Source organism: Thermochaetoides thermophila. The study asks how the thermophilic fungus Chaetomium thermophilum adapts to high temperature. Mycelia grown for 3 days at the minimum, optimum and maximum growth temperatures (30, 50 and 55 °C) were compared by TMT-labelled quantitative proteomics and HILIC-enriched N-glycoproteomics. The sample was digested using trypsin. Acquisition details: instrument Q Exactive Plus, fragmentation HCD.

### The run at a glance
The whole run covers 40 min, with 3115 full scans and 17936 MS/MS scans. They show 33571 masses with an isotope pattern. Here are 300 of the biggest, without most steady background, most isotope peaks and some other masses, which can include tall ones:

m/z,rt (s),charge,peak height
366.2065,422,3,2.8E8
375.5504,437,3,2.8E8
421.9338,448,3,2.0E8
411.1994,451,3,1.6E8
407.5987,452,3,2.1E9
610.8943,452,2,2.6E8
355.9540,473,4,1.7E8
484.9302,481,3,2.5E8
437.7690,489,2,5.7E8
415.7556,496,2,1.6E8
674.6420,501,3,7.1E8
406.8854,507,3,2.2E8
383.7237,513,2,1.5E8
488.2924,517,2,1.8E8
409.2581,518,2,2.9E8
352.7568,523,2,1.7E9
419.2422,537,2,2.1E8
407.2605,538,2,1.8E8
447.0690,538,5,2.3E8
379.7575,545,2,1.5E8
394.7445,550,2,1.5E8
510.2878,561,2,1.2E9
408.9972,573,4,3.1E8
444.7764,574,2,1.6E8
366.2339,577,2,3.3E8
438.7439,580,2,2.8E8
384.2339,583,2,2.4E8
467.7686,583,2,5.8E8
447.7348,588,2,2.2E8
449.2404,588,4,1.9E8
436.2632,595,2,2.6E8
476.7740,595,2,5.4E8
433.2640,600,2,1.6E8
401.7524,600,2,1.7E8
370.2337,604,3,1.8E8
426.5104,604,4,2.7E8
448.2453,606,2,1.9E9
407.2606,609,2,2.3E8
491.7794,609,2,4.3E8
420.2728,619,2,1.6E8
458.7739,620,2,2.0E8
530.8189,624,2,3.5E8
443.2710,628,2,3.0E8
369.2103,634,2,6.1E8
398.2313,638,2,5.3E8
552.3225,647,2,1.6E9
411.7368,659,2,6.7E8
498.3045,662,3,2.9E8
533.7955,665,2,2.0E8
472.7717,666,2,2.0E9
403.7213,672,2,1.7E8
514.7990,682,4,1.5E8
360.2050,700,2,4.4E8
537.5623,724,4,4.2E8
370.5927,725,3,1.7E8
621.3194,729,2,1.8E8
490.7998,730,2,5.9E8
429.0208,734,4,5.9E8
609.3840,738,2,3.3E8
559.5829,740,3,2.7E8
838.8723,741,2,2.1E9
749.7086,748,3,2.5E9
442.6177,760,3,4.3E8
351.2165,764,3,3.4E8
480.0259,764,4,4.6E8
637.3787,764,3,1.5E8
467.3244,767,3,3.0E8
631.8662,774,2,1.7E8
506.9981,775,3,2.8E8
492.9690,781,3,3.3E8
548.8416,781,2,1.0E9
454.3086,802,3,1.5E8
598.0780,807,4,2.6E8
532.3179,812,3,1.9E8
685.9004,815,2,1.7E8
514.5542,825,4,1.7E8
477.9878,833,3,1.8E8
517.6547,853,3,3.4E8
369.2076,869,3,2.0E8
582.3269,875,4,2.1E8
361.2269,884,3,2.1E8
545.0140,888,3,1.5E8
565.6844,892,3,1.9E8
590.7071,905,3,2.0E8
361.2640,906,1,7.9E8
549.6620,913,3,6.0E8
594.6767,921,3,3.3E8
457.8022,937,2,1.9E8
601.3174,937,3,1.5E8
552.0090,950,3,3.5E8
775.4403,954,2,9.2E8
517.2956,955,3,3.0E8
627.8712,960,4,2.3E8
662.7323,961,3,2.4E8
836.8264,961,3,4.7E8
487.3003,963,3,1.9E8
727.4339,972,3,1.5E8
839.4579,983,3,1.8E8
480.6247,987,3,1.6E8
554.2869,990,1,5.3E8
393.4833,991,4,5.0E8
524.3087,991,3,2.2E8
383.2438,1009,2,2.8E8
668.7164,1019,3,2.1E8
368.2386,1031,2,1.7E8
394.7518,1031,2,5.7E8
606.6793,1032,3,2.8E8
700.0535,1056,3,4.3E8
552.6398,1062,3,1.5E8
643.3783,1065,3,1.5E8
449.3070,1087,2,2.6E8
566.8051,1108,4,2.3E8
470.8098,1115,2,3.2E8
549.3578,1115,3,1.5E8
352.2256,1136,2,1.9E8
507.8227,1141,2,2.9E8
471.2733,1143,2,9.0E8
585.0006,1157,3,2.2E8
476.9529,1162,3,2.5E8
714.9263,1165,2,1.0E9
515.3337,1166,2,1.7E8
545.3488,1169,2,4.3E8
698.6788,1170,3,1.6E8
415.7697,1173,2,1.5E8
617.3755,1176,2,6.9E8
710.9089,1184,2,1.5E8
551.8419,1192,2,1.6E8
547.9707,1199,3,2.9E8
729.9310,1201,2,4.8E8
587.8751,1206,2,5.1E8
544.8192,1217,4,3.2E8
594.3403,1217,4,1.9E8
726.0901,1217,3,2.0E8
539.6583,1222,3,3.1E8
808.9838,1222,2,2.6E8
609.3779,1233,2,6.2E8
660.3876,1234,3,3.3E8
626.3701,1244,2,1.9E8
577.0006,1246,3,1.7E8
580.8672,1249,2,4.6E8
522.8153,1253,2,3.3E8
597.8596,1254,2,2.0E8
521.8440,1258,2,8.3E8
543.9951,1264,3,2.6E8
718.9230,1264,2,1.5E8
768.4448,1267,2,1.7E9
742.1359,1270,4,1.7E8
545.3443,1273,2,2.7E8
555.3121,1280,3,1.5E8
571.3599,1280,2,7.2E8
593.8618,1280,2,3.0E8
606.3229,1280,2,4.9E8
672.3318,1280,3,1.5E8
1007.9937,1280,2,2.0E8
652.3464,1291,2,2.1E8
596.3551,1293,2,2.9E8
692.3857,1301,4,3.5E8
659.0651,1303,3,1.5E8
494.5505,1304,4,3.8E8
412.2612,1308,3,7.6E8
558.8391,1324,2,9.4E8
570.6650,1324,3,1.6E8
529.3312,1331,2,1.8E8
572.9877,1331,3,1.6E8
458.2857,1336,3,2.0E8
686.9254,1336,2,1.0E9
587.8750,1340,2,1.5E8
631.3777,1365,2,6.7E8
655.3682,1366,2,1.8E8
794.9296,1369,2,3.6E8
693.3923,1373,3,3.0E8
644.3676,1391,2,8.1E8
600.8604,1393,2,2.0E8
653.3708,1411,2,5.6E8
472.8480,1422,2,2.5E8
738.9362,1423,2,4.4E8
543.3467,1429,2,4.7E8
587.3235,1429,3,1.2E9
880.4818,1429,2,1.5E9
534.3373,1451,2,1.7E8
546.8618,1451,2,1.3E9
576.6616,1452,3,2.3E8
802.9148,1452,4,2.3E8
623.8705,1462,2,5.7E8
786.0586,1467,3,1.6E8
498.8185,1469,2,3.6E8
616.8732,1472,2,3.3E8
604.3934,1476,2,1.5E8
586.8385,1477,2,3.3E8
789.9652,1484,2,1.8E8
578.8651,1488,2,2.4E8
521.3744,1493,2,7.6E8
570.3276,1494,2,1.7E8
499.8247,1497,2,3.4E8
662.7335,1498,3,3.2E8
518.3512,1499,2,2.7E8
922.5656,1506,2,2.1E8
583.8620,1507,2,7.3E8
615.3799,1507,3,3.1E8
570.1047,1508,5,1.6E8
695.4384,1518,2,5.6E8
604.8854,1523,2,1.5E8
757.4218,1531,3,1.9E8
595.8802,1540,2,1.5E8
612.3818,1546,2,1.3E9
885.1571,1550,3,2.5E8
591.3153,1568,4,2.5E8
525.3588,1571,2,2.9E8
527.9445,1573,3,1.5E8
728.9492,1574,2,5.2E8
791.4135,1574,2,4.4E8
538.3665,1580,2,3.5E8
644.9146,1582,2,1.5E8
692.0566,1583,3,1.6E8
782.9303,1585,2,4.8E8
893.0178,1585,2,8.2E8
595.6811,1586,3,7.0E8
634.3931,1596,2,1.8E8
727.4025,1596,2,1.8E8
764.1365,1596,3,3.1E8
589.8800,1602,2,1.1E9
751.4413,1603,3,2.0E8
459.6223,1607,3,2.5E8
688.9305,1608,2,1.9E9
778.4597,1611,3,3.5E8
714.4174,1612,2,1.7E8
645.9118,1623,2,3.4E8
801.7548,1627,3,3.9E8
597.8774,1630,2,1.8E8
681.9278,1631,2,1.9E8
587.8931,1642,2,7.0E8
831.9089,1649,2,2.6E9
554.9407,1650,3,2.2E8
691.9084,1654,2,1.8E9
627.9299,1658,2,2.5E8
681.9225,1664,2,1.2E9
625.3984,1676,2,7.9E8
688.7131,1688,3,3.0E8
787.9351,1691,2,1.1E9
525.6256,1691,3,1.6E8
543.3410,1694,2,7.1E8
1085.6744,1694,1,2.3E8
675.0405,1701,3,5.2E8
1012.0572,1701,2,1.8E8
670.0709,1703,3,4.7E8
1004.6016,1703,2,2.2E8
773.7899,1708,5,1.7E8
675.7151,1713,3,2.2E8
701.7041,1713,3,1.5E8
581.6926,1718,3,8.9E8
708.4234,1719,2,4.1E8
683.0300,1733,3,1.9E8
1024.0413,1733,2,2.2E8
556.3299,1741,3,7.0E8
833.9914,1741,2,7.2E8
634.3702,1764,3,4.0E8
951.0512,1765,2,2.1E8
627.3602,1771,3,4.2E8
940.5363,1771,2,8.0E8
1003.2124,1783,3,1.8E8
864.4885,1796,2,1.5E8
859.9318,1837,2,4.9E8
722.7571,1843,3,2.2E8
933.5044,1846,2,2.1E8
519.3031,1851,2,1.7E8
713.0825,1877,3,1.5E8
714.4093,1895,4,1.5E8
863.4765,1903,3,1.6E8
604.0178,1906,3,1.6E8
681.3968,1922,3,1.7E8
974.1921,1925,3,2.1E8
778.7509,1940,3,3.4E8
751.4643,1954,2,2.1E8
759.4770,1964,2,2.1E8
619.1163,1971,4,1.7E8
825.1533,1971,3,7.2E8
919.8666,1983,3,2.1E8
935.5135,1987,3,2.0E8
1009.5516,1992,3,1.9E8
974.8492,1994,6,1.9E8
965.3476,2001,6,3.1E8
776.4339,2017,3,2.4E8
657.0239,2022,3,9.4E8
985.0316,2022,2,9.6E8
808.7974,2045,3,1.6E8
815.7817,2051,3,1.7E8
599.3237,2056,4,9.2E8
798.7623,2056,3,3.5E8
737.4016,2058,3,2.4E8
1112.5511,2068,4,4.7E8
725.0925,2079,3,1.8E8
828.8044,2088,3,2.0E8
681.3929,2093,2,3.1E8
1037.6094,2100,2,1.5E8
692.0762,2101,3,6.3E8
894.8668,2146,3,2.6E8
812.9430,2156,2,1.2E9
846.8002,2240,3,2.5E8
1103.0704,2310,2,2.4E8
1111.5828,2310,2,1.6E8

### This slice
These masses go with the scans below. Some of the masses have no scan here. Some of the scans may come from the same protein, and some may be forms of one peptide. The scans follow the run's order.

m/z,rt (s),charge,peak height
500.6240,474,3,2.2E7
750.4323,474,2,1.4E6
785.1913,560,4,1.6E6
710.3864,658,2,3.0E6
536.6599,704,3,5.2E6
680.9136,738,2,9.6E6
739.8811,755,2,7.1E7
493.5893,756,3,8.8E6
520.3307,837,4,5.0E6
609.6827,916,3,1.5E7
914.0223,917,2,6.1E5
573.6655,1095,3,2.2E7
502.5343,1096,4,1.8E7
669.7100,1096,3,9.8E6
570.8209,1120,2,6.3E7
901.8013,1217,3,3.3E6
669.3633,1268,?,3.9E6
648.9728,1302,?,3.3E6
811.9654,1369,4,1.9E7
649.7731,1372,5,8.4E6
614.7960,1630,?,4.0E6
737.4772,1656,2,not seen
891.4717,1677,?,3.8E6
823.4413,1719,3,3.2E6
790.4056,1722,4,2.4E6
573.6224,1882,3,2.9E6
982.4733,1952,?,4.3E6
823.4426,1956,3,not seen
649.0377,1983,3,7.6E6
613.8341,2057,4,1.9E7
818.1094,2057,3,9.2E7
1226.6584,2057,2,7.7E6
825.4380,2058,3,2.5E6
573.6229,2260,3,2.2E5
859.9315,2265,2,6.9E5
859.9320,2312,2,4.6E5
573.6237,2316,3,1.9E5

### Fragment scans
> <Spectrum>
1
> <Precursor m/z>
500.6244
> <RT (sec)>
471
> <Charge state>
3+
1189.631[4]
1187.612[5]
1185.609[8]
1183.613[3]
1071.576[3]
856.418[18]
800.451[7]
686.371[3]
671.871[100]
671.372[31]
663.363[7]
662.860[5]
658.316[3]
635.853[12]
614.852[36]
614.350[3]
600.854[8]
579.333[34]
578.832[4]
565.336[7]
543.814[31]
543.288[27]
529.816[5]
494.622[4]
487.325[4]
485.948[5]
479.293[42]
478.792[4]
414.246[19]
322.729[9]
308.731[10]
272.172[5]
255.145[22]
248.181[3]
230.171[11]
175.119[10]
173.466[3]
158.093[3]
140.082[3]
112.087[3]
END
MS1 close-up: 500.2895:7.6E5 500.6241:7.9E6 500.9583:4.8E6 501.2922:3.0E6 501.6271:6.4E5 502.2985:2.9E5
Assignment: (tmt)-GK(tmt)PTDEAAPR (high)
Ions assigned: {"175.119": "y1+", "272.172": "y2+", "414.246": "y4+", "543.288": "y5+", "658.316": "y6+", "856.418": "y8+", "322.729": "b2++", "479.293": "b5++", "543.814": "b6++", "579.333": "b7++", "614.852": "b8++", "158.093": "y1-NH3+", "255.145": "y2-NH3+", "494.622": "prec-H2O+++", "112.087": "immonium R-NH3", "230.171": "tag ion"}

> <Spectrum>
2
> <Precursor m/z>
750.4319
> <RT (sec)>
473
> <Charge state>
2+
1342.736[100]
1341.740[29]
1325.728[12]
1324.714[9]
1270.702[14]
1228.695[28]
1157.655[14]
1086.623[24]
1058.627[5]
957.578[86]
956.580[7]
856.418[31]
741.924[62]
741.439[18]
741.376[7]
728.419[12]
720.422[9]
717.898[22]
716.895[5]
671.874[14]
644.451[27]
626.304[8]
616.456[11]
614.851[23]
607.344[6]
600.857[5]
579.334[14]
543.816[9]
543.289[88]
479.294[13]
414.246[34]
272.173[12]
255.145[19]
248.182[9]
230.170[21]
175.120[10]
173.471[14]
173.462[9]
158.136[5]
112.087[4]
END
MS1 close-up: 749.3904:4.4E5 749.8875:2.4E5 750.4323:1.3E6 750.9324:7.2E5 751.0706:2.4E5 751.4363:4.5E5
The same neutral mass as scan 1, at another charge and at about the same time. Recurring here: that scan's b6++, b7++, b8++, y1+, y2+, y4+, y5+ and y8+.
Assignment: (tmt)-GK(tmt)PTDEAAPR (high)
Ions assigned: {"175.120": "y1+", "272.173": "y2+", "414.246": "y4+", "543.289": "y5+", "856.418": "y8+", "607.344": "y9++", "644.451": "b2+", "957.578": "b5+", "479.294": "b5++", "1086.623": "b6+", "543.816": "b6++", "1157.655": "b7+", "579.334": "b7++", "1228.695": "b8+", "614.851": "b8++", "255.145": "y2-NH3+", "616.456": "a2+", "1058.627": "a6+", "741.924": "prec-NH3++", "112.087": "immonium R-NH3", "230.170": "tag ion"}

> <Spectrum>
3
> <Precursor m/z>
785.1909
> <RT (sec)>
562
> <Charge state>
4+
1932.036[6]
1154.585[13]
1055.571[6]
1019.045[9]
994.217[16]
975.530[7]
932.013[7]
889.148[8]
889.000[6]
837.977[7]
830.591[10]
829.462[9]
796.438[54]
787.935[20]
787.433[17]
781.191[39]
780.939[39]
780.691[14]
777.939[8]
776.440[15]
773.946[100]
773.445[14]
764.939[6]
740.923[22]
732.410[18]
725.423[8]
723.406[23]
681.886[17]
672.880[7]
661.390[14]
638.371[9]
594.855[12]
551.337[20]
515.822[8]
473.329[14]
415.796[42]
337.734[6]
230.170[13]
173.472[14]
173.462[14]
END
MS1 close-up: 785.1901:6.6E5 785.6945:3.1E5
Assignment: (tmt)-SK(tmt)PTSAASSSTQPQSSTTDK(tmt)PK(tmt) (high)
Ions assigned: {"473.329": "y2+", "830.591": "y3+", "415.796": "y3++", "661.390": "y8++", "725.423": "y9++", "773.946": "y10++", "837.977": "y11++", "932.013": "y13++", "975.530": "y14++", "1019.045": "y15++", "337.734": "b2++", "515.822": "b6++", "551.337": "b7++", "594.855": "b8++", "638.371": "b9++", "681.886": "b10++", "732.410": "b11++", "796.438": "b12++", "1154.585": "b19++", "889.148": "b20+++", "764.939": "y10-H2O++", "829.462": "y11-NH3++", "1932.036": "y14-H2O+", "672.880": "b10-H2O++", "723.406": "b11-H2O++", "787.433": "b12-H2O++", "780.691": "prec-H2O++++", "780.939": "prec-NH3++++", "230.170": "tag ion", "781.191": "prec-NH3++++ iso1", "787.935": "b12-H2O++ iso1"}

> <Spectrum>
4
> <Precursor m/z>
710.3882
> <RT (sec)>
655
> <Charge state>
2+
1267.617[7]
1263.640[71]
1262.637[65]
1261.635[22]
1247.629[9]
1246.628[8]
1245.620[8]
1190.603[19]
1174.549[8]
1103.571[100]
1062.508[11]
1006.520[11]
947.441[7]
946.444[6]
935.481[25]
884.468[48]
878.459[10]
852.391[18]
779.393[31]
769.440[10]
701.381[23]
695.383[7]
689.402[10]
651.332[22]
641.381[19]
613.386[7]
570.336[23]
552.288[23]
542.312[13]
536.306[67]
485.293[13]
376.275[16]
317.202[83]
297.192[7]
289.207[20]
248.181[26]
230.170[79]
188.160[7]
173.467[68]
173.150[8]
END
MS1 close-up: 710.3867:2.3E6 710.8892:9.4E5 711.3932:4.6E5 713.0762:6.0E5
Assignment: (tmt)-SPAGVQDC(cam)K(tmt) (high)
Ions assigned: {"376.275": "y1+", "536.306": "y2+", "651.332": "y3+", "779.393": "y4+", "878.459": "y5+", "935.481": "y6+", "1006.520": "y7+", "1103.571": "y8+", "552.288": "y8++", "317.202": "b1+", "485.293": "b3+", "542.312": "b4+", "641.381": "b5+", "769.440": "b6+", "884.468": "b7+", "289.207": "a1+", "613.386": "a5+", "701.381": "prec-H2O++", "230.170": "tag ion"}

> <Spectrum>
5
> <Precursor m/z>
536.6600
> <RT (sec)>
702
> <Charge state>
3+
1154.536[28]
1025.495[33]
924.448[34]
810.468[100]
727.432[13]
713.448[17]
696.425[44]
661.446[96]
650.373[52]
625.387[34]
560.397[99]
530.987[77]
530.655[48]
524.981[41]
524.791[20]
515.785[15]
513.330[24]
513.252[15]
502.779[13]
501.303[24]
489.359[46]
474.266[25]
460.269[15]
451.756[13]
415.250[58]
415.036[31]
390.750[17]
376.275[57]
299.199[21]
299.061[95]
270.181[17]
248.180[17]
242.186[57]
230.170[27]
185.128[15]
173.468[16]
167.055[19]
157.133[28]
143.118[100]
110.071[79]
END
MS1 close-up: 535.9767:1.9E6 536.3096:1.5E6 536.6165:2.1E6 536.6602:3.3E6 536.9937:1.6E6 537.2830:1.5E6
Assignment: (tmt)-GQPIANHTALK(tmt) (high)
Ions assigned: {"376.275": "y1+", "489.359": "y2+", "560.397": "y3+", "661.446": "y4+", "415.250": "b2+", "625.387": "b4+", "696.425": "b5+", "810.468": "b6+", "474.266": "b7++", "524.791": "b8++", "390.750": "y5-H2O++", "515.785": "b8-H2O++", "530.655": "prec-H2O+++", "530.987": "prec-NH3+++", "157.133": "int IA-CO", "185.128": "int IA", "110.071": "immonium H", "230.170": "tag ion"}

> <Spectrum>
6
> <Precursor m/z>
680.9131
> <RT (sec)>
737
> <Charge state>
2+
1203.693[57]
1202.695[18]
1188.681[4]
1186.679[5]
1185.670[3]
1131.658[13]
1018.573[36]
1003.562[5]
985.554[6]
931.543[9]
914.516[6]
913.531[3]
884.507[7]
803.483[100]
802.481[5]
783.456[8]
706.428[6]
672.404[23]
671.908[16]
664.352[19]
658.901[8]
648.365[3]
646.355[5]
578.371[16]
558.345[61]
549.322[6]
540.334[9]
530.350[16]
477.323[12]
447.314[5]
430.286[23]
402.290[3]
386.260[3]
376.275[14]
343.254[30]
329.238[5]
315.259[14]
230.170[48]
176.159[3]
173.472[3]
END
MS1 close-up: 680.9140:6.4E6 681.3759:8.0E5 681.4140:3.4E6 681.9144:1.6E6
Assignment: (tmt)-LSQPQTTK(tmt) (high)
Ions assigned: {"376.275": "y1+", "477.323": "y2+", "578.371": "y3+", "706.428": "y4+", "803.483": "y5+", "931.543": "y6+", "1018.573": "y7+", "343.254": "b1+", "430.286": "b2+", "558.345": "b3+", "783.456": "b5+", "884.507": "b6+", "985.554": "b7+", "913.531": "y6-H2O+", "914.516": "y6-NH3+", "540.334": "b3-H2O+", "315.259": "a1+", "402.290": "a2+", "530.350": "a3+", "671.908": "prec-H2O++", "672.404": "prec-NH3++", "230.170": "tag ion"}

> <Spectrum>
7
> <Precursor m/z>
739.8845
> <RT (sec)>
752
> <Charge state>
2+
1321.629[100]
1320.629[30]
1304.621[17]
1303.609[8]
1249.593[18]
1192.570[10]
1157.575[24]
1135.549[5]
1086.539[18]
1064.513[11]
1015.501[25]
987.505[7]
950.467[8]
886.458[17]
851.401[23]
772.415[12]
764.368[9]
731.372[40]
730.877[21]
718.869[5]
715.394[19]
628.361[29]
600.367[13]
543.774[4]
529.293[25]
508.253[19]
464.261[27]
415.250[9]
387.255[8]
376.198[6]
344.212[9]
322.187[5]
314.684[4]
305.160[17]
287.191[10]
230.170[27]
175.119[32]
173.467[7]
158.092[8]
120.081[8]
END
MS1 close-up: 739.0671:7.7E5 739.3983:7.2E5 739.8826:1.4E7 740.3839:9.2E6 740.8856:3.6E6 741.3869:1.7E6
Assignment: (tmt)-GGANVSGNEAAFR (fairly high)
Ions assigned: {"175.119": "y1+", "322.187": "y2+", "464.261": "y4+", "764.368": "y7+", "851.401": "y8+", "950.467": "y9+", "1064.513": "y10+", "1135.549": "y11+", "1192.570": "y12+", "287.191": "b1+", "344.212": "b2+", "415.250": "b3+", "529.293": "b4+", "628.361": "b5+", "715.394": "b6+", "772.415": "b7+", "886.458": "b8+", "1015.501": "b9+", "1086.539": "b10+", "1157.575": "b11+", "158.092": "y1-NH3+", "305.160": "y2-NH3+", "376.198": "y3-NH3+", "387.255": "a3+", "600.367": "a5+", "987.505": "a9+", "730.877": "prec-H2O++", "731.372": "prec-NH3++", "120.081": "immonium F", "230.170": "tag ion"}

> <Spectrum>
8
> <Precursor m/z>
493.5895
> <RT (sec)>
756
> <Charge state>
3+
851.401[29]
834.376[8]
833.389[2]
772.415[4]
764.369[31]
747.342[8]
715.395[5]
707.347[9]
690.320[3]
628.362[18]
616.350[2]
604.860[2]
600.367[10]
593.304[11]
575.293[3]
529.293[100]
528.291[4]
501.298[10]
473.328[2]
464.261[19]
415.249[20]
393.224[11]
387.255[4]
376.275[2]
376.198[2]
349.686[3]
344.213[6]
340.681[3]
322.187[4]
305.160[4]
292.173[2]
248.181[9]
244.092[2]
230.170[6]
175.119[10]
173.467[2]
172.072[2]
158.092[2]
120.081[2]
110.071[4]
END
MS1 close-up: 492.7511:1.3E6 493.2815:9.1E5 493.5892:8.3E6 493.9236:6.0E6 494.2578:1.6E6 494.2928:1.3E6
Same neutral mass as scan 7, in a different charge state and at about the same time. Shared peaks include that scan's b5+, b6+, b7+, y1+, y2+, y4+, y7+ and y8+.
Assignment: (tmt)-GGANVSGNEAAFR (high)
Ions assigned: {"175.119": "y1+", "322.187": "y2+", "393.224": "y3+", "464.261": "y4+", "593.304": "y5+", "707.347": "y6+", "764.369": "y7+", "851.401": "y8+", "344.213": "b2+", "415.249": "b3+", "529.293": "b4+", "628.362": "b5+", "715.395": "b6+", "772.415": "b7+", "158.092": "y1-NH3+", "305.160": "y2-NH3+", "376.198": "y3-NH3+", "575.293": "y5-H2O+", "690.320": "y6-NH3+", "747.342": "y7-NH3+", "833.389": "y8-H2O+", "834.376": "y8-NH3+", "387.255": "a3+", "501.298": "a4+", "600.367": "a5+", "172.072": "int GN", "244.092": "int NE", "120.081": "immonium F", "230.170": "tag ion"}

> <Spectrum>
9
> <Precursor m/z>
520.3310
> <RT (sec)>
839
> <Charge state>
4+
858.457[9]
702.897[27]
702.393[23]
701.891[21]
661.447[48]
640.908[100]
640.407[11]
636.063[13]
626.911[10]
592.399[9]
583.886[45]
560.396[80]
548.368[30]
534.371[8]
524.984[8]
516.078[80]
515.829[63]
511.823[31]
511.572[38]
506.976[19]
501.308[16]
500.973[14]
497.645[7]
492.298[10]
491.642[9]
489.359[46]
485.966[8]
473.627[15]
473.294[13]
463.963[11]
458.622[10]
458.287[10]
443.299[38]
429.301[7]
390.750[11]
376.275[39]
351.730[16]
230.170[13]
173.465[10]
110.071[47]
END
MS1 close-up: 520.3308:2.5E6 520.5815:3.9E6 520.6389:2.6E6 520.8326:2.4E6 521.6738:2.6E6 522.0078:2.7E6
Compared with scan 5, the neutral mass is about 470.34 Da heavier. The peaks in common include scan 5's y1+, y2+, y3+ and y4+.
Assignment: (tmt)-LK(tmt)GQPIANHTALK(tmt) (high)
Ions assigned: {"376.275": "y1+", "489.359": "y2+", "560.396": "y3+", "661.447": "y4+", "492.298": "y7++", "443.299": "b4++", "548.368": "b6++", "583.886": "b7++", "640.908": "b8++", "473.294": "b9+++", "506.976": "b10+++", "390.750": "y5-H2O++", "515.829": "prec-H2O++++", "516.078": "prec-NH3++++", "110.071": "immonium H", "230.170": "tag ion", "473.627": "b9+++ iso1"}

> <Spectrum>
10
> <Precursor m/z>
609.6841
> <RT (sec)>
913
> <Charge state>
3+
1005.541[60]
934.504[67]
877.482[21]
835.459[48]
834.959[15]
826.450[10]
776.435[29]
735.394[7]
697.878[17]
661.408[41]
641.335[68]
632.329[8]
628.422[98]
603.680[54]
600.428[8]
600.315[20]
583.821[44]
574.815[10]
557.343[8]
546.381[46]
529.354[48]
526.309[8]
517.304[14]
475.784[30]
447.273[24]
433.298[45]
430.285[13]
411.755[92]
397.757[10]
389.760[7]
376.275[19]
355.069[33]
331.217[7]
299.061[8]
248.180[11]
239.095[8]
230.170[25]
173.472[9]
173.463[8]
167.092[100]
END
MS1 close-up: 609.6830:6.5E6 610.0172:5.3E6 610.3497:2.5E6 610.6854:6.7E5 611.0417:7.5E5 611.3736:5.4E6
Assignment: (tmt)-TVVVH(cam)AGTDDLGK(tmt) (fairly high)
Ions assigned: {"376.275": "y1+", "433.298": "y2+", "546.381": "y3+", "661.408": "y4+", "776.435": "y5+", "877.482": "y6+", "934.504": "y7+", "1005.541": "y8+", "600.315": "y9++", "331.217": "b1+", "430.285": "b2+", "529.354": "b3+", "628.422": "b4+", "411.755": "b5++", "447.273": "b6++", "475.784": "b7++", "526.309": "b8++", "583.821": "b9++", "641.335": "b10++", "697.878": "b11++", "517.304": "b8-H2O++", "574.815": "b9-H2O++", "632.329": "b10-H2O++", "600.428": "a4+", "603.680": "prec-H2O+++", "230.170": "tag ion"}

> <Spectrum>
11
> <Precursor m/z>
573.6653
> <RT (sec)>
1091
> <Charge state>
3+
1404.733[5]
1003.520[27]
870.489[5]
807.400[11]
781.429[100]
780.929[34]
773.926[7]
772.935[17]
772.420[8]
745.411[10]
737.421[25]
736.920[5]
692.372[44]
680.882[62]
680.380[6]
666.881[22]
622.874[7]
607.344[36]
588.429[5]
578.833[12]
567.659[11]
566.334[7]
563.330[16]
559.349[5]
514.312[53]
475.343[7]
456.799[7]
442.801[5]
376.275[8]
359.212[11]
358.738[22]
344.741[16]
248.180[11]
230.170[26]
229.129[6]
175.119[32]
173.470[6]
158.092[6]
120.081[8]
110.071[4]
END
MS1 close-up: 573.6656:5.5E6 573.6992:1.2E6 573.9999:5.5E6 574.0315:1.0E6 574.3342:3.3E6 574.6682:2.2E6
Assignment: (tmt)-EK(tmt)PVDEGFLAR (high)
Ions assigned: {"175.119": "y1+", "563.330": "y5+", "692.372": "y6+", "807.400": "y7+", "1003.520": "y9+", "359.212": "b1+", "358.738": "b2++", "456.799": "b4++", "514.312": "b5++", "578.833": "b6++", "607.344": "b7++", "680.882": "b8++", "737.421": "b9++", "772.935": "b10++", "158.092": "y1-NH3+", "229.129": "y2-NH3+", "567.659": "prec-H2O+++", "120.081": "immonium F", "230.170": "tag ion"}

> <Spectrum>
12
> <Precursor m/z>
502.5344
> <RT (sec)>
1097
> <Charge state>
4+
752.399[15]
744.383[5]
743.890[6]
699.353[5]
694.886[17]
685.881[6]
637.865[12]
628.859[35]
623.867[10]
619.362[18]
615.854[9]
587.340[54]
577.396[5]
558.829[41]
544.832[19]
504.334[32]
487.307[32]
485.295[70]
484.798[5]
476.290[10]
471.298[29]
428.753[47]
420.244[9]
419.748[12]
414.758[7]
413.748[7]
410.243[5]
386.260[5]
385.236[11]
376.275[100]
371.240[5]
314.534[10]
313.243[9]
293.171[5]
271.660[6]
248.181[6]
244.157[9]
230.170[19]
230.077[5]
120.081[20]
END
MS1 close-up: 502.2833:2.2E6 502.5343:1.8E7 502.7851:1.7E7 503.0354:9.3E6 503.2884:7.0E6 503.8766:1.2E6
Assignment: (tmt)-RVFHSLFGTNDQK(tmt) (high)
Ions assigned: {"376.275": "y1+", "504.334": "y2+", "619.362": "y3+", "385.236": "b4++", "428.753": "b5++", "485.295": "b6++", "558.829": "b7++", "587.340": "b8++", "637.865": "b9++", "694.886": "b10++", "752.399": "b11++", "487.307": "y2-NH3+", "244.157": "y2-NH3++", "419.748": "b5-H2O++", "420.244": "b5-NH3++", "476.290": "b6-H2O++", "628.859": "b9-H2O++", "685.881": "b10-H2O++", "743.890": "b11-NH3++", "230.077": "int ND", "120.081": "immonium F", "230.170": "tag ion"}

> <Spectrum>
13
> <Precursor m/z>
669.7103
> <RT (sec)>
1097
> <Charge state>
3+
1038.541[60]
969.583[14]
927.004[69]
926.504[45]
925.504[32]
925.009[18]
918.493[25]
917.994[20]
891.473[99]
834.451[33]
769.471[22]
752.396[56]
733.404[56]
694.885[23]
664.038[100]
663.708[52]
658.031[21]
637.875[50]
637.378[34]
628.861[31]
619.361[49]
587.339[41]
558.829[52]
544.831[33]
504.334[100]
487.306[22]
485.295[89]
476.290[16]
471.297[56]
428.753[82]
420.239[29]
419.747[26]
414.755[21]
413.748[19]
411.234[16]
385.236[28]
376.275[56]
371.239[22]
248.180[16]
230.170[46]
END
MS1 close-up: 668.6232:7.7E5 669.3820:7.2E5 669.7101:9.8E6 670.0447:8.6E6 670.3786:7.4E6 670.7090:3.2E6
Same neutral mass as scan 12, at another charge and at about the same time. The peaks in common include that scan's b6++, b7++, b8++, b10++, b11++, y1+, y2+ and y3+.
Assignment: (tmt)-RVFHSLFGTNDQK(tmt) (high)
Ions assigned: {"376.275": "y1+", "504.334": "y2+", "619.361": "y3+", "733.404": "y4+", "834.451": "y5+", "891.473": "y6+", "1038.541": "y7+", "769.471": "b4+", "385.236": "b4++", "428.753": "b5++", "969.583": "b6+", "485.295": "b6++", "558.829": "b7++", "587.339": "b8++", "694.885": "b10++", "752.396": "b11++", "487.306": "y2-NH3+", "419.747": "b5-H2O++", "420.239": "b5-NH3++", "476.290": "b6-H2O++", "628.861": "b9-H2O++", "663.708": "prec-H2O+++", "664.038": "prec-NH3+++", "230.170": "tag ion"}

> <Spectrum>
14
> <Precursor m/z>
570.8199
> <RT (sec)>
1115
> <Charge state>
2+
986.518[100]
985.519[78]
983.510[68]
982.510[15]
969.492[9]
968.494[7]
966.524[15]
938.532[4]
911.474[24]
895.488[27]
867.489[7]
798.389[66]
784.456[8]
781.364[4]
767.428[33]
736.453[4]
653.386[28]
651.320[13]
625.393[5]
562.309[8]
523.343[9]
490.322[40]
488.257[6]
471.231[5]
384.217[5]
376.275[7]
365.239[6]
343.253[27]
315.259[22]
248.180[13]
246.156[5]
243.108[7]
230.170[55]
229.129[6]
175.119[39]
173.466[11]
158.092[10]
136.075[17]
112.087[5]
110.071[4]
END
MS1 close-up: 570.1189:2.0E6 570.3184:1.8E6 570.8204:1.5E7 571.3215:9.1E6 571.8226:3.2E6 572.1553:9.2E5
Assignment: (tmt)-IFYNQAR (high)
Ions assigned: {"175.119": "y1+", "246.156": "y2+", "488.257": "y4+", "651.320": "y5+", "798.389": "y6+", "343.253": "b1+", "490.322": "b2+", "653.386": "b3+", "767.428": "b4+", "895.488": "b5+", "966.524": "b6+", "158.092": "y1-NH3+", "229.129": "y2-NH3+", "471.231": "y4-NH3+", "781.364": "y6-NH3+", "315.259": "a1+", "625.393": "a3+", "867.489": "a5+", "938.532": "a6+", "562.309": "prec-NH3++", "243.108": "int NQ", "112.087": "immonium R-NH3", "136.075": "immonium Y", "230.170": "tag ion"}

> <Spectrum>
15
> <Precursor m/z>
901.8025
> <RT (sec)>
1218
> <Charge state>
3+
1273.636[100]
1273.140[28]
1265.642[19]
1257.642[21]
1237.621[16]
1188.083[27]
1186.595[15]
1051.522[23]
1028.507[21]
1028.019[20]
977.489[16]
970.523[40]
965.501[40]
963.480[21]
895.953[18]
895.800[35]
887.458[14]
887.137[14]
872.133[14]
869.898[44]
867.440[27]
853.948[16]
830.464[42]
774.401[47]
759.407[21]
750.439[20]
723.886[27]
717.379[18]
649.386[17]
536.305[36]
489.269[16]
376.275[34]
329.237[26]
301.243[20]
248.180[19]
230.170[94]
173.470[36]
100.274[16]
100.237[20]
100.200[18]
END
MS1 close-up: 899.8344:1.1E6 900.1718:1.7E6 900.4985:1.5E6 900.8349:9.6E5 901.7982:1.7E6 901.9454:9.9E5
Assignment: (tmt)-VC(cam)LGDEK(tmt)GEASEGYTIC(cam)K(tmt) (high)
Ions assigned: {"376.275": "y1+", "536.305": "y2+", "649.386": "y3+", "750.439": "y4+", "970.523": "y6+", "1186.595": "y8+", "1257.642": "y9+", "965.501": "y13++", "1051.522": "y15++", "1188.083": "y17++", "329.237": "b1+", "489.269": "b2+", "774.401": "b5+", "723.886": "b9++", "759.407": "b10++", "867.440": "b12++", "895.953": "b13++", "977.489": "b14++", "1028.019": "b15++", "301.243": "a1+", "895.800": "prec-H2O+++", "230.170": "tag ion"}

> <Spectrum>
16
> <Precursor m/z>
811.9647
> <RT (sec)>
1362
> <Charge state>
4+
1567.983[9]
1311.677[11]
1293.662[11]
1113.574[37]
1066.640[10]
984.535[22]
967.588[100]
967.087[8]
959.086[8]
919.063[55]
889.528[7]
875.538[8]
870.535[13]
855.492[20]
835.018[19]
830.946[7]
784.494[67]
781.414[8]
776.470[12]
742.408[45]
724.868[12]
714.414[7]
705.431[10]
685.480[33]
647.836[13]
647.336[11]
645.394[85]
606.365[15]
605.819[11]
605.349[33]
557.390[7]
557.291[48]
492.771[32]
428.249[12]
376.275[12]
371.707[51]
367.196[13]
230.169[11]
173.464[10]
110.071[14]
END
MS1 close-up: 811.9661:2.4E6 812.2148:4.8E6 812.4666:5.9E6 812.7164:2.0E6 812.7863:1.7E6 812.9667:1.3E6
Assignment: (tmt)-FVEHIEEPTPPATPVEEAK(tmt)PVLK(tmt) (high)
Ions assigned: {"376.275": "y1+", "685.480": "y4+", "557.390": "y6++", "1567.983": "y10+", "784.494": "y10++", "835.018": "y11++", "870.535": "y12++", "919.063": "y13++", "967.588": "y14++", "645.394": "y14+++", "1066.640": "y16++", "605.349": "b3+", "742.408": "b4+", "371.707": "b4++", "855.492": "b5+", "428.249": "b5++", "984.535": "b6+", "492.771": "b6++", "1113.574": "b7+", "557.291": "b7++", "605.819": "b8++", "1311.677": "b9+", "1293.662": "b9-H2O+", "647.336": "b9-H2O++", "714.414": "a4+", "367.196": "int TPPA", "110.071": "immonium H", "230.169": "tag ion", "647.836": "b9-H2O++ iso1"}

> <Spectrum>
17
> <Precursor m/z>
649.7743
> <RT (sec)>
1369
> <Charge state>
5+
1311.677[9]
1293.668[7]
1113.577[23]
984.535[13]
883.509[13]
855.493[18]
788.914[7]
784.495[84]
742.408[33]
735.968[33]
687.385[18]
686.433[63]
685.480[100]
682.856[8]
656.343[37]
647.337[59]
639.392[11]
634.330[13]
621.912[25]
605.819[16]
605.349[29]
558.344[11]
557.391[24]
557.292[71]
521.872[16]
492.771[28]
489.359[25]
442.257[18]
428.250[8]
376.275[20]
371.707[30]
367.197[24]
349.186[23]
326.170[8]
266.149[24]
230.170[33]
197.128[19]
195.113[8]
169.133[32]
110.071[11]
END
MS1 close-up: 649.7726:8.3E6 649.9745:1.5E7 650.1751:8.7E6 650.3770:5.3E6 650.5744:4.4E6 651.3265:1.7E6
The same neutral mass as scan 16, at another charge and at about the same time. Recurring here: scan 16's b7+, b7++, b8++, b9+, y1+, y4+, y6++ and y10++.
Assignment: (tmt)-FVEHIEEPTPPATPVEEAK(tmt)PVLK(tmt) (high)
Ions assigned: {"376.275": "y1+", "489.359": "y2+", "685.480": "y4+", "521.872": "y5++", "557.391": "y6++", "621.912": "y7++", "686.433": "y8++", "735.968": "y9++", "784.495": "y10++", "605.349": "b3+", "742.408": "b4+", "371.707": "b4++", "855.493": "b5+", "428.250": "b5++", "984.535": "b6+", "492.771": "b6++", "1113.577": "b7+", "557.292": "b7++", "605.819": "b8++", "1311.677": "b9+", "656.343": "b9++", "788.914": "b12++", "1293.668": "b9-H2O+", "647.337": "b9-H2O++", "169.133": "int PV-CO", "195.113": "int PP", "197.128": "int PV", "266.149": "int PPA", "326.170": "int PVE", "367.197": "int TPPA", "558.344": "int EAK(tmt)", "687.385": "int EEAK(tmt)", "883.509": "int PVEEAK(tmt)", "110.071": "immonium H", "230.170": "tag ion"}

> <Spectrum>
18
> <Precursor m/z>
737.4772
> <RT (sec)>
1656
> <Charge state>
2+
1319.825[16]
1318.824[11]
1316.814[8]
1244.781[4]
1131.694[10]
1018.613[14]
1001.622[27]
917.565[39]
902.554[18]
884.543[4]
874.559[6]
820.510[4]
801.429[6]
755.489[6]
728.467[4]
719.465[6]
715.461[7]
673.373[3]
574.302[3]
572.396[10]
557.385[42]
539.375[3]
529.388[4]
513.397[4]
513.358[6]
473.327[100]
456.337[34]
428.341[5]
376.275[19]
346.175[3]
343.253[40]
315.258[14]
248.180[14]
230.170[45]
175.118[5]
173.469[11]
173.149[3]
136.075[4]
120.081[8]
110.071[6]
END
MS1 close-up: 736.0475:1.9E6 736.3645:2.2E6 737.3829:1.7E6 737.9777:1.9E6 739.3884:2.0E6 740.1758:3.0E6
Assignment: (tmt)-LITPTFVPK(tmt) (high)
Ions assigned: {"376.275": "y1+", "473.327": "y2+", "572.396": "y3+", "719.465": "y4+", "820.510": "y5+", "917.565": "y6+", "1018.613": "y7+", "1131.694": "y8+", "343.253": "b1+", "456.337": "b2+", "557.385": "b3+", "755.489": "b5+", "902.554": "b6+", "1001.622": "b7+", "539.375": "b3-H2O+", "884.543": "b6-H2O+", "315.258": "a1+", "428.341": "a2+", "529.388": "a3+", "874.559": "a6+", "728.467": "prec-H2O++", "346.175": "int PTF", "120.081": "immonium F", "230.170": "tag ion"}

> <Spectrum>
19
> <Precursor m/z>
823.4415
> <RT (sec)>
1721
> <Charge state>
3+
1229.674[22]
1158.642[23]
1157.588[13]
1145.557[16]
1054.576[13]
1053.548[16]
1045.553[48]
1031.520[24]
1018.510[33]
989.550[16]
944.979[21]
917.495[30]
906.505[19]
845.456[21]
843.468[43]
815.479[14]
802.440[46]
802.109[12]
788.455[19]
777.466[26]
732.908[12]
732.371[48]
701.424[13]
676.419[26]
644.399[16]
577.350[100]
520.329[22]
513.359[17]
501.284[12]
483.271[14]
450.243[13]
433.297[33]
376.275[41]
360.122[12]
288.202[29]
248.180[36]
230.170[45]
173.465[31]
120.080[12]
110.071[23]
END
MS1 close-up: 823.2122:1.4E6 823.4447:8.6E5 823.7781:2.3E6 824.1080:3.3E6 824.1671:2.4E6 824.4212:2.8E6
Assignment: (tmt)-IAVMGSEQLASVM(ox)ETVGSGK(tmt) (high)
Ions assigned: {"376.275": "y1+", "433.297": "y2+", "520.329": "y3+", "577.350": "y4+", "676.419": "y5+", "777.466": "y6+", "906.505": "y7+", "1053.548": "y8+", "513.359": "b3+", "644.399": "b4+", "701.424": "b5+", "788.455": "b6+", "917.495": "b7+", "1045.553": "b8+", "1158.642": "b9+", "1229.674": "b10+", "989.550": "y8-CH4SO+", "802.109": "prec-CH4SO+++", "230.170": "tag ion"}

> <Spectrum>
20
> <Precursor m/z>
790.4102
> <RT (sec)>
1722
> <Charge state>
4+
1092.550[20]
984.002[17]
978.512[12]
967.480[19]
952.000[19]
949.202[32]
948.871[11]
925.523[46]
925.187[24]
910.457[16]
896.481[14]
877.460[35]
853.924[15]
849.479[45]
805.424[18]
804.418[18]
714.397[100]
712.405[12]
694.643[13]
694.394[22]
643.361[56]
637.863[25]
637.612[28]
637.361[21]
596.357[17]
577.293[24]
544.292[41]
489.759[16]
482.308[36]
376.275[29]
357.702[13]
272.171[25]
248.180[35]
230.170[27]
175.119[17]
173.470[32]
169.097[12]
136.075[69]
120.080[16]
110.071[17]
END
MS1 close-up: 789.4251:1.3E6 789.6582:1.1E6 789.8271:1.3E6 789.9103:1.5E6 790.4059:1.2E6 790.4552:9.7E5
Assignment: (tmt)-AENVAYTNVFLGLHQDLM(ox)YHNPIPR picked at isotope +1 (high)
Ions assigned: {"175.119": "y1+", "272.171": "y2+", "482.308": "y4+", "853.924": "y14++", "984.002": "y16++", "544.292": "b3+", "643.361": "b4+", "714.397": "b5+", "877.460": "b6+", "978.512": "b7+", "1092.550": "b8+", "952.000": "y16-CH4SO++", "110.071": "immonium H", "120.080": "immonium F", "136.075": "immonium Y", "230.170": "tag ion"}

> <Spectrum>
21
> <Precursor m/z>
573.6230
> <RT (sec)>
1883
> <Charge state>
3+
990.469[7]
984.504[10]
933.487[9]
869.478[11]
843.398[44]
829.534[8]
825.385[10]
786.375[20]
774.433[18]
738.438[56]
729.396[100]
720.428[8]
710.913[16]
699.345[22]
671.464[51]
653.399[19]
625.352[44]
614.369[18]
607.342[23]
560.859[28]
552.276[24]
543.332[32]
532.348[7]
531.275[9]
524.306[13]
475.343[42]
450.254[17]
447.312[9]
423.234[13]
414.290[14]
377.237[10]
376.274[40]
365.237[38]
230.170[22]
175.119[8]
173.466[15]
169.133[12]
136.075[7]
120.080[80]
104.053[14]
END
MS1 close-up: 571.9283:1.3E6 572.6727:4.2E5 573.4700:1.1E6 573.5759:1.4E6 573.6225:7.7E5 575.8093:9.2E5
Assignment: (tmt)-AIEADFGSFETFR (high)
Ions assigned: {"175.119": "y1+", "423.234": "y3+", "552.276": "y4+", "699.345": "y5+", "786.375": "y6+", "843.398": "y7+", "990.469": "y8+", "414.290": "b2+", "543.332": "b3+", "614.369": "b4+", "729.396": "b5+", "933.487": "b7+", "825.385": "y7-H2O+", "120.080": "immonium F", "230.170": "tag ion"}

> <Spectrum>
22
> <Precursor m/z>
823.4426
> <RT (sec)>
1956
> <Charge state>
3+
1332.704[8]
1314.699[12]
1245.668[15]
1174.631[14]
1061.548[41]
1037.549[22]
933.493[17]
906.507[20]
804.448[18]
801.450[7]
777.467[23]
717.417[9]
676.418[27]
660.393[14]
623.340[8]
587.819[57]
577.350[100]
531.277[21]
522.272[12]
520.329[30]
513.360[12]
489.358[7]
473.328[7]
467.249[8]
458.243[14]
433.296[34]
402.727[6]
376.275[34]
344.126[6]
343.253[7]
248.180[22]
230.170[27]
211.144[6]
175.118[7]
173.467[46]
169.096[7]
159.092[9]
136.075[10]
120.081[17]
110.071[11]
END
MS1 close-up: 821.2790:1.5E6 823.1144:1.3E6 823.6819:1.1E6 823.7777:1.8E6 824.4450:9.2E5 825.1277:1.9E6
Same precursor as scan 19, but 4 min later. A modification may sit on another residue here, which would move the fragments between the two sites. Shared peaks include that scan's b3+, y1+, y2+, y3+, y4+, y5+, y6+ and y7+.
Assignment: (tmt)-IAVM(ox)GSEQLASVMETVGSGK(tmt) (high)
Ions assigned: {"376.275": "y1+", "433.296": "y2+", "520.329": "y3+", "577.350": "y4+", "676.418": "y5+", "777.467": "y6+", "906.507": "y7+", "1037.549": "y8+", "343.253": "b1+", "513.360": "b3+", "660.393": "b4+", "717.417": "b5+", "804.448": "b6+", "933.493": "b7+", "1061.548": "b8+", "1174.631": "b9+", "1245.668": "b10+", "1332.704": "b11+", "1314.699": "b11-H2O+", "230.170": "tag ion"}

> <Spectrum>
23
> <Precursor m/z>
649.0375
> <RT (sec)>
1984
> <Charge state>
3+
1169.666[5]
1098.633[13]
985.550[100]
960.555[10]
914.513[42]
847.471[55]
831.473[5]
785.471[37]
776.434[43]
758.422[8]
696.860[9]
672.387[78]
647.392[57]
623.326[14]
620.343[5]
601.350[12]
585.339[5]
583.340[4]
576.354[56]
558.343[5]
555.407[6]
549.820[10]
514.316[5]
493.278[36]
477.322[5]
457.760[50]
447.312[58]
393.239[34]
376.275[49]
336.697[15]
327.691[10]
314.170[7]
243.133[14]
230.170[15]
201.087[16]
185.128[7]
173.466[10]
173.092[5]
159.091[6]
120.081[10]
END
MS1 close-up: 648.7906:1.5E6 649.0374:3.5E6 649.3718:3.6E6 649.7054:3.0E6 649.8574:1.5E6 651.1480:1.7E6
Assignment: (tmt)-GLNSALEAIAEAEAK(tmt) (high)
Ions assigned: {"376.275": "y1+", "447.312": "y2+", "576.354": "y3+", "647.392": "y4+", "776.434": "y5+", "847.471": "y6+", "960.555": "y7+", "514.316": "b3+", "601.350": "b4+", "672.387": "b5+", "785.471": "b6+", "914.513": "b7+", "985.550": "b8+", "1098.633": "b9+", "1169.666": "b10+", "558.343": "y3-H2O+", "758.422": "y5-H2O+", "583.340": "b4-H2O+", "173.092": "int EA-CO", "185.128": "int AL", "201.087": "int EA", "243.133": "int LE", "314.170": "int ALE", "230.170": "tag ion"}

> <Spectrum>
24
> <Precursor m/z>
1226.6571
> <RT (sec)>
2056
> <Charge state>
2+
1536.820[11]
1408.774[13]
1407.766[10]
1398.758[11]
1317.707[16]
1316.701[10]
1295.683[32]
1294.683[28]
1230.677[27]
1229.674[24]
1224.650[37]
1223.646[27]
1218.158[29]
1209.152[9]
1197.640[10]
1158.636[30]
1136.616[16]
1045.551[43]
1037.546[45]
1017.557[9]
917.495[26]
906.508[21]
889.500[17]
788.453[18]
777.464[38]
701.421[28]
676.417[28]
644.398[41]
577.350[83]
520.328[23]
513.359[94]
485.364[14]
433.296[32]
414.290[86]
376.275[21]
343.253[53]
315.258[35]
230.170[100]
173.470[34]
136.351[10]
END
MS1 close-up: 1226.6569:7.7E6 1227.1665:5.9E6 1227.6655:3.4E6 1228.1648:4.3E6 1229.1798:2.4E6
Against scan 19, this peptide measures about 16.00 Da lighter. Recurring here: that scan's b10+, y1+, y2+, y3+, y4+, y5+, y6+ and y7+. Shifted by that mass: scan 19's y8+ to 1037.546.
Assignment: (tmt)-IAVMGSEQLASVMETVGSGK(tmt) (high)
Ions assigned: {"376.275": "y1+", "433.296": "y2+", "520.328": "y3+", "577.350": "y4+", "676.417": "y5+", "777.464": "y6+", "906.508": "y7+", "1037.546": "y8+", "1136.616": "y9+", "1223.646": "y10+", "1294.683": "y11+", "1407.766": "y12+", "343.253": "b1+", "414.290": "b2+", "513.359": "b3+", "644.398": "b4+", "701.421": "b5+", "788.453": "b6+", "917.495": "b7+", "1045.551": "b8+", "1158.636": "b9+", "1229.674": "b10+", "1316.701": "b11+", "1398.758": "b12-NH3+", "315.258": "a1+", "485.364": "a3+", "889.500": "a7+", "1017.557": "a8+", "230.170": "tag ion", "1224.650": "y10+ iso1", "1230.677": "b10+ iso1", "1295.683": "y11+ iso1", "1317.707": "b11+ iso1", "1408.774": "y12+ iso1"}

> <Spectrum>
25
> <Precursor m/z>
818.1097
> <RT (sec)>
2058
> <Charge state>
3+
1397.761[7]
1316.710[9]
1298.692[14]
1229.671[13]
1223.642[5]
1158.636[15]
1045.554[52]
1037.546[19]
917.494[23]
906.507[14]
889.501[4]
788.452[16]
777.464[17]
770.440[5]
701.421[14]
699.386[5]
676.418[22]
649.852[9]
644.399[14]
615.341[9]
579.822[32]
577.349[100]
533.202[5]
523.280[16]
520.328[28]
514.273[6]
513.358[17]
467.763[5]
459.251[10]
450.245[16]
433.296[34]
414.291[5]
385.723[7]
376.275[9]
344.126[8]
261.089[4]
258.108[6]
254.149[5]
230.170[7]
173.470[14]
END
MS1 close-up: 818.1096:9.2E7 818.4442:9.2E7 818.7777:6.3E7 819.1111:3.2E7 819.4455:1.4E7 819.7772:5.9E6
Same neutral mass as scan 24, at another charge and at about the same time. Shared peaks include scan 24's y2+, y3+, y4+, y5+, y6+, y7+, y8+ and y10+.
Assignment: (tmt)-IAVMGSEQLASVMETVGSGK(tmt) (high)
Ions assigned: {"376.275": "y1+", "433.296": "y2+", "520.328": "y3+", "577.349": "y4+", "676.418": "y5+", "777.464": "y6+", "906.507": "y7+", "1037.546": "y8+", "1223.642": "y10+", "414.291": "b2+", "513.358": "b3+", "644.399": "b4+", "701.421": "b5+", "788.452": "b6+", "917.494": "b7+", "1045.554": "b8+", "1158.636": "b9+", "1229.671": "b10+", "1316.710": "b11+", "770.440": "b6-H2O+", "1298.692": "b11-H2O+", "1397.761": "b12-H2O+", "889.501": "a7+", "258.108": "int EQ", "261.089": "int ME", "230.170": "tag ion"}

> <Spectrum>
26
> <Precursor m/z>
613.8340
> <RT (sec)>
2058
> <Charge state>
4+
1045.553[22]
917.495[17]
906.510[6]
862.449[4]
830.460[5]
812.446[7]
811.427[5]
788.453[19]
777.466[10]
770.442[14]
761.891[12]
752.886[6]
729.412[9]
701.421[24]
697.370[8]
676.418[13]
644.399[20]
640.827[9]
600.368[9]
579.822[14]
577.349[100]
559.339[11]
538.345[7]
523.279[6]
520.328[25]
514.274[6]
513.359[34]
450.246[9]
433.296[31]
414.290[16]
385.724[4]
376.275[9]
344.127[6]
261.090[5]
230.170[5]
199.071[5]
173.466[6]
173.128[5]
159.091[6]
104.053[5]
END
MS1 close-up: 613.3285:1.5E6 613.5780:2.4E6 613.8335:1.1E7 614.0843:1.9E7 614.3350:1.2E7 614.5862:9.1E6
Same neutral mass as scan 25, in a different charge state and at about the same time. Shared peaks include scan 25's b8+, y1+, y2+, y3+, y4+, y5+, y6+ and y7+.
Assignment: (tmt)-IAVMGSEQLASVMETVGSGK(tmt) (high)
Ions assigned: {"376.275": "y1+", "433.296": "y2+", "520.328": "y3+", "577.349": "y4+", "676.418": "y5+", "777.466": "y6+", "906.510": "y7+", "414.290": "b2+", "513.359": "b3+", "644.399": "b4+", "701.421": "b5+", "788.453": "b6+", "917.495": "b7+", "1045.553": "b8+", "559.339": "y4-H2O+", "770.442": "b6-H2O+", "261.090": "int ME", "104.053": "immonium M", "230.170": "tag ion"}

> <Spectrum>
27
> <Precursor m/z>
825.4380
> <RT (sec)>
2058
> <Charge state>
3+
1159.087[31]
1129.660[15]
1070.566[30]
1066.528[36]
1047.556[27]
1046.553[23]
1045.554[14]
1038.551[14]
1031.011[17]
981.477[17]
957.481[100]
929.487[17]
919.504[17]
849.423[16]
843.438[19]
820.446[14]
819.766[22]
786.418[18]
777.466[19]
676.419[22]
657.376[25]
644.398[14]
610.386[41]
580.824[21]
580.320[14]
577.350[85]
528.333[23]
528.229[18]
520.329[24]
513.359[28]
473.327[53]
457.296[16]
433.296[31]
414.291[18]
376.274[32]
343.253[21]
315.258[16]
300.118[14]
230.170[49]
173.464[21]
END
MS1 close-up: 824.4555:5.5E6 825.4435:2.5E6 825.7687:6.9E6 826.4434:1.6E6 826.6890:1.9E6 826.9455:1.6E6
Relative to scan 25, this peptide measures about 21.98 Da heavier. The peaks in common include that scan's b4+, b8+, y1+, y2+, y3+, y4+, y5+ and y6+.
Assignment: (tmt)-IAVMGSEQLASVMETVGSGK(tmt) with a sodium ion in place of a proton (+21.982 Da) (unlocalised) (fairly high)
Ions assigned: {"376.274": "y1+", "433.296": "y2+", "520.329": "y3+", "577.350": "y4+", "676.419": "y5+", "777.466": "y6+", "981.477": "y17++", "1031.011": "y18++", "1066.528": "y19++", "343.253": "b1+", "414.291": "b2+", "513.359": "b3+", "644.398": "b4+", "1045.554": "b8+", "315.258": "a1+", "819.766": "prec-NH3+++", "230.170": "tag ion"}

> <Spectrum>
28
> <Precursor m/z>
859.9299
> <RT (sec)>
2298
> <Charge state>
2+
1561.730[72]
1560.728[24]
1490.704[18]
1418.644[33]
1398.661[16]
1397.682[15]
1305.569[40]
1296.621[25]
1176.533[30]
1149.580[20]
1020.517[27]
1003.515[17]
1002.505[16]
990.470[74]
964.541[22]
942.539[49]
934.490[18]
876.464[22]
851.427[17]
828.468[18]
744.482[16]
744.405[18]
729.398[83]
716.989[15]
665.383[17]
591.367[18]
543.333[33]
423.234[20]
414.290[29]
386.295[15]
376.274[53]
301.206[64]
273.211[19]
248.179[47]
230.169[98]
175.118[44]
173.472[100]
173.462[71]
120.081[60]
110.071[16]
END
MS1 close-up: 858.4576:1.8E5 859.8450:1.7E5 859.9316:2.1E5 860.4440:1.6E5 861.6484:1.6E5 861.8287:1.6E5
The same neutral mass as scan 21, at another charge, but 7 min later. Recurring here: that scan's b2+, b3+, b5+, y1+, y3+ and y8+.
Assignment: (tmt)-AIEADFGSFETFR (high)
Ions assigned: {"175.118": "y1+", "423.234": "y3+", "990.470": "y8+", "1176.533": "y10+", "1305.569": "y11+", "1418.644": "y12+", "301.206": "b1+", "414.290": "b2+", "543.333": "b3+", "729.398": "b5+", "876.464": "b6+", "1020.517": "b8+", "1296.621": "b10+", "1397.682": "b11+", "1002.505": "b8-H2O+", "1149.580": "b9-H2O+", "273.211": "a1+", "386.295": "a2+", "851.427": "prec-NH3++", "120.081": "immonium F", "230.169": "tag ion", "1003.515": "b8-H2O+ iso1"}

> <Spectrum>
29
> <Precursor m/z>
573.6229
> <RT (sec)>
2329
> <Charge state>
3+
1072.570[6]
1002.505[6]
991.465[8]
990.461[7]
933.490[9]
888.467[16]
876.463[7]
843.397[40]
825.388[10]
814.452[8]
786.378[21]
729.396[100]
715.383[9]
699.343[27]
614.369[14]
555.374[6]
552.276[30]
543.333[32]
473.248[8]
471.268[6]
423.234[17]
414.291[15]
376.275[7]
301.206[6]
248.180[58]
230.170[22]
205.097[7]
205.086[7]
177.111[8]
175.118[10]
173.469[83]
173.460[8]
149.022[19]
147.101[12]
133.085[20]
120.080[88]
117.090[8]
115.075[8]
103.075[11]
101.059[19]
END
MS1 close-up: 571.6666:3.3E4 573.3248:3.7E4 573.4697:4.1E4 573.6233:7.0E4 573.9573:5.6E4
The same precursor as scan 21, but 7 min later. Shared peaks include scan 21's b7+, y1+, y3+, y4+, y5+, y6+, y7+ and y8+.
Assignment: (tmt)-AIEADFGSFETFR (high)
Ions assigned: {"175.118": "y1+", "423.234": "y3+", "552.276": "y4+", "699.343": "y5+", "786.378": "y6+", "843.397": "y7+", "990.461": "y8+", "301.206": "b1+", "414.291": "b2+", "543.333": "b3+", "614.369": "b4+", "729.396": "b5+", "876.463": "b6+", "933.490": "b7+", "825.388": "y7-H2O+", "1002.505": "b8-H2O+", "205.097": "int FG", "120.080": "immonium F", "230.170": "tag ion", "991.465": "y8+ iso1"}

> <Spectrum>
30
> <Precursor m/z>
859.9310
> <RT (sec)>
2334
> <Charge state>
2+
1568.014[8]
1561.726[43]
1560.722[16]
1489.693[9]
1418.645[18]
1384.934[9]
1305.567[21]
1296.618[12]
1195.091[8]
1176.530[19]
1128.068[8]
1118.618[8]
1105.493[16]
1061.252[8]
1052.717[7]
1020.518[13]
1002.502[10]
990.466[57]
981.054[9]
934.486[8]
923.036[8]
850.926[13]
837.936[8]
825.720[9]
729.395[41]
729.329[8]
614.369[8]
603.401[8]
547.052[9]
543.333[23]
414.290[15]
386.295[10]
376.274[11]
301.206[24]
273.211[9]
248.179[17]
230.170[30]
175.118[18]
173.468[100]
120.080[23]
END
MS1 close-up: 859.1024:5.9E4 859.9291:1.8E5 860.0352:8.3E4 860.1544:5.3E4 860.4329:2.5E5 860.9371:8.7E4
The same neutral mass as scan 21, in a different charge state, but 8 min later. The peaks in common include scan 21's b2+, b3+, b4+, b5+, y1+ and y8+.
Assignment: (tmt)-AIEADFGSFETFR (high)
Ions assigned: {"175.118": "y1+", "990.466": "y8+", "1105.493": "y9+", "1176.530": "y10+", "1305.567": "y11+", "1418.645": "y12+", "301.206": "b1+", "414.290": "b2+", "543.333": "b3+", "614.369": "b4+", "729.395": "b5+", "1020.518": "b8+", "1296.618": "b10+", "1002.502": "b8-H2O+", "273.211": "a1+", "386.295": "a2+", "850.926": "prec-H2O++", "120.080": "immonium F", "230.170": "tag ion"}

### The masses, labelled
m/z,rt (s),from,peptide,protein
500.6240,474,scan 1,(tmt)-GK(tmt)PTDEAAPR,Hyaluronan/mRNA-binding protein domain-containing protein (G0S428)
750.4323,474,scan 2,(tmt)-GK(tmt)PTDEAAPR,Hyaluronan/mRNA-binding protein domain-containing protein (G0S428)
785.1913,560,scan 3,(tmt)-SK(tmt)PTSAASSSTQPQSSTTDK(tmt)PK(tmt),Uncharacterized protein (G0SBX7)
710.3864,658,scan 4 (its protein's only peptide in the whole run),(tmt)-SPAGVQDC(cam)K(tmt),Putative complex I protein (G0S110) (rests on one peptide)
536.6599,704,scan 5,(tmt)-GQPIANHTALK(tmt),serine C-palmitoyltransferase (G0S2L1)
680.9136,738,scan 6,(tmt)-LSQPQTTK(tmt),Uncharacterized protein (G0SBX7)
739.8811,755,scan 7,(tmt)-GGANVSGNEAAFR,Hyaluronan/mRNA-binding protein domain-containing protein (G0S428)
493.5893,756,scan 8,(tmt)-GGANVSGNEAAFR,Hyaluronan/mRNA-binding protein domain-containing protein (G0S428)
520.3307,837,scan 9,(tmt)-LK(tmt)GQPIANHTALK(tmt),serine C-palmitoyltransferase (G0S2L1)
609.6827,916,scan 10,(tmt)-TVVVH(cam)AGTDDLGK(tmt),Superoxide dismutase [Cu-Zn] (G0S1F8)
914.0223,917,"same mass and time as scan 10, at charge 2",(tmt)-TVVVH(cam)AGTDDLGK(tmt),Superoxide dismutase [Cu-Zn] (G0S1F8)
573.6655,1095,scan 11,(tmt)-EK(tmt)PVDEGFLAR,Uncharacterized protein (G0SBX7)
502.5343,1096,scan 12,(tmt)-RVFHSLFGTNDQK(tmt),"Probable enoyl-CoA hydratase, mitochondrial (G0SFG9)"
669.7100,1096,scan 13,(tmt)-RVFHSLFGTNDQK(tmt),"Probable enoyl-CoA hydratase, mitochondrial (G0SFG9)"
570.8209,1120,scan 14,(tmt)-IFYNQAR,methylcrotonoyl-CoA carboxylase (G0S1E6)
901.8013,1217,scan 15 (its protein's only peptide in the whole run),(tmt)-VC(cam)LGDEK(tmt)GEASEGYTIC(cam)K(tmt),CTHT_0025680 (rests on one peptide)
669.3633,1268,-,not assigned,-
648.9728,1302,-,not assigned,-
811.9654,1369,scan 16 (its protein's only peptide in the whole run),(tmt)-FVEHIEEPTPPATPVEEAK(tmt)PVLK(tmt),Delta(24(24(1)))-sterol reductase (G0SGN2) (rests on one peptide)
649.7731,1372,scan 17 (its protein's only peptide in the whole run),(tmt)-FVEHIEEPTPPATPVEEAK(tmt)PVLK(tmt),Delta(24(24(1)))-sterol reductase (G0SGN2) (rests on one peptide)
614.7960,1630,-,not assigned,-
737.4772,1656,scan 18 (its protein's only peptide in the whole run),(tmt)-LITPTFVPK(tmt),Uncharacterized protein (G0S135) (rests on one peptide)
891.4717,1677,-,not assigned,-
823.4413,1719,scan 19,(tmt)-IAVMGSEQLASVM(ox)ETVGSGK(tmt),methylcrotonoyl-CoA carboxylase (G0S1E6)
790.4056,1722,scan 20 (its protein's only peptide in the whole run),(tmt)-AENVAYTNVFLGLHQDLM(ox)YHNPIPR picked at isotope +1,Gamma-butyrobetaine hydroxylase-like protein (G0S378) (rests on one peptide)
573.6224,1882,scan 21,(tmt)-AIEADFGSFETFR,Superoxide dismutase (G0S339)
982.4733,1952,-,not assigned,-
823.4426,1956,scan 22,(tmt)-IAVM(ox)GSEQLASVMETVGSGK(tmt),methylcrotonoyl-CoA carboxylase (G0S1E6)
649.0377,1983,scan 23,(tmt)-GLNSALEAIAEAEAK(tmt),Superoxide dismutase (G0S339)
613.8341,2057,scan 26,(tmt)-IAVMGSEQLASVMETVGSGK(tmt),methylcrotonoyl-CoA carboxylase (G0S1E6)
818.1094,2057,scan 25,(tmt)-IAVMGSEQLASVMETVGSGK(tmt),methylcrotonoyl-CoA carboxylase (G0S1E6)
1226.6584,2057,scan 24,(tmt)-IAVMGSEQLASVMETVGSGK(tmt),methylcrotonoyl-CoA carboxylase (G0S1E6)
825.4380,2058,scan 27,(tmt)-IAVMGSEQLASVMETVGSGK(tmt) with a sodium ion in place of a proton (+21.982 Da); the site is not settled,methylcrotonoyl-CoA carboxylase (G0S1E6)
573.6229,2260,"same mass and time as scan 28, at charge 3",(tmt)-AIEADFGSFETFR,Superoxide dismutase (G0S339)
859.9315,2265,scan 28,(tmt)-AIEADFGSFETFR,Superoxide dismutase (G0S339)
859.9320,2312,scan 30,(tmt)-AIEADFGSFETFR,Superoxide dismutase (G0S339)
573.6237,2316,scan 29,(tmt)-AIEADFGSFETFR,Superoxide dismutase (G0S339)

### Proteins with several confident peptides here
- Scans 1, 2, 7 and 8: 2 peptides of Hyaluronan/mRNA-binding protein domain-containing protein (CTHT_0022330, G0S428, Chaetomium thermophilum). These scans cover residues 54-66 and 77-86 of its 302 residues.
- Scans 3, 6 and 11: 3 peptides of Uncharacterized protein (CTHT_0055160, G0SBX7, Chaetomium thermophilum). These scans cover residues 155-162, 381-391 and 436-457 of its 605 residues.
- Scans 5 and 9: 2 peptides of serine C-palmitoyltransferase (CTHT_0017610, G0S2L1, Chaetomium thermophilum). These scans cover residues 456-468 of its 519 residues.
- Scans 14, 19, 22, 24, 25, 26 and 27: 2 peptides of methylcrotonoyl-CoA carboxylase (CTHT_0013320, G0S1E6, Chaetomium thermophilum). These scans cover residues 253-259 and 530-549 of its 613 residues.
- Scans 21, 23, 28, 29 and 30: 2 peptides of Superoxide dismutase (CTHT_0019550, G0S339, Chaetomium thermophilum). These scans cover residues 67-81 and 129-141 of its 227 residues.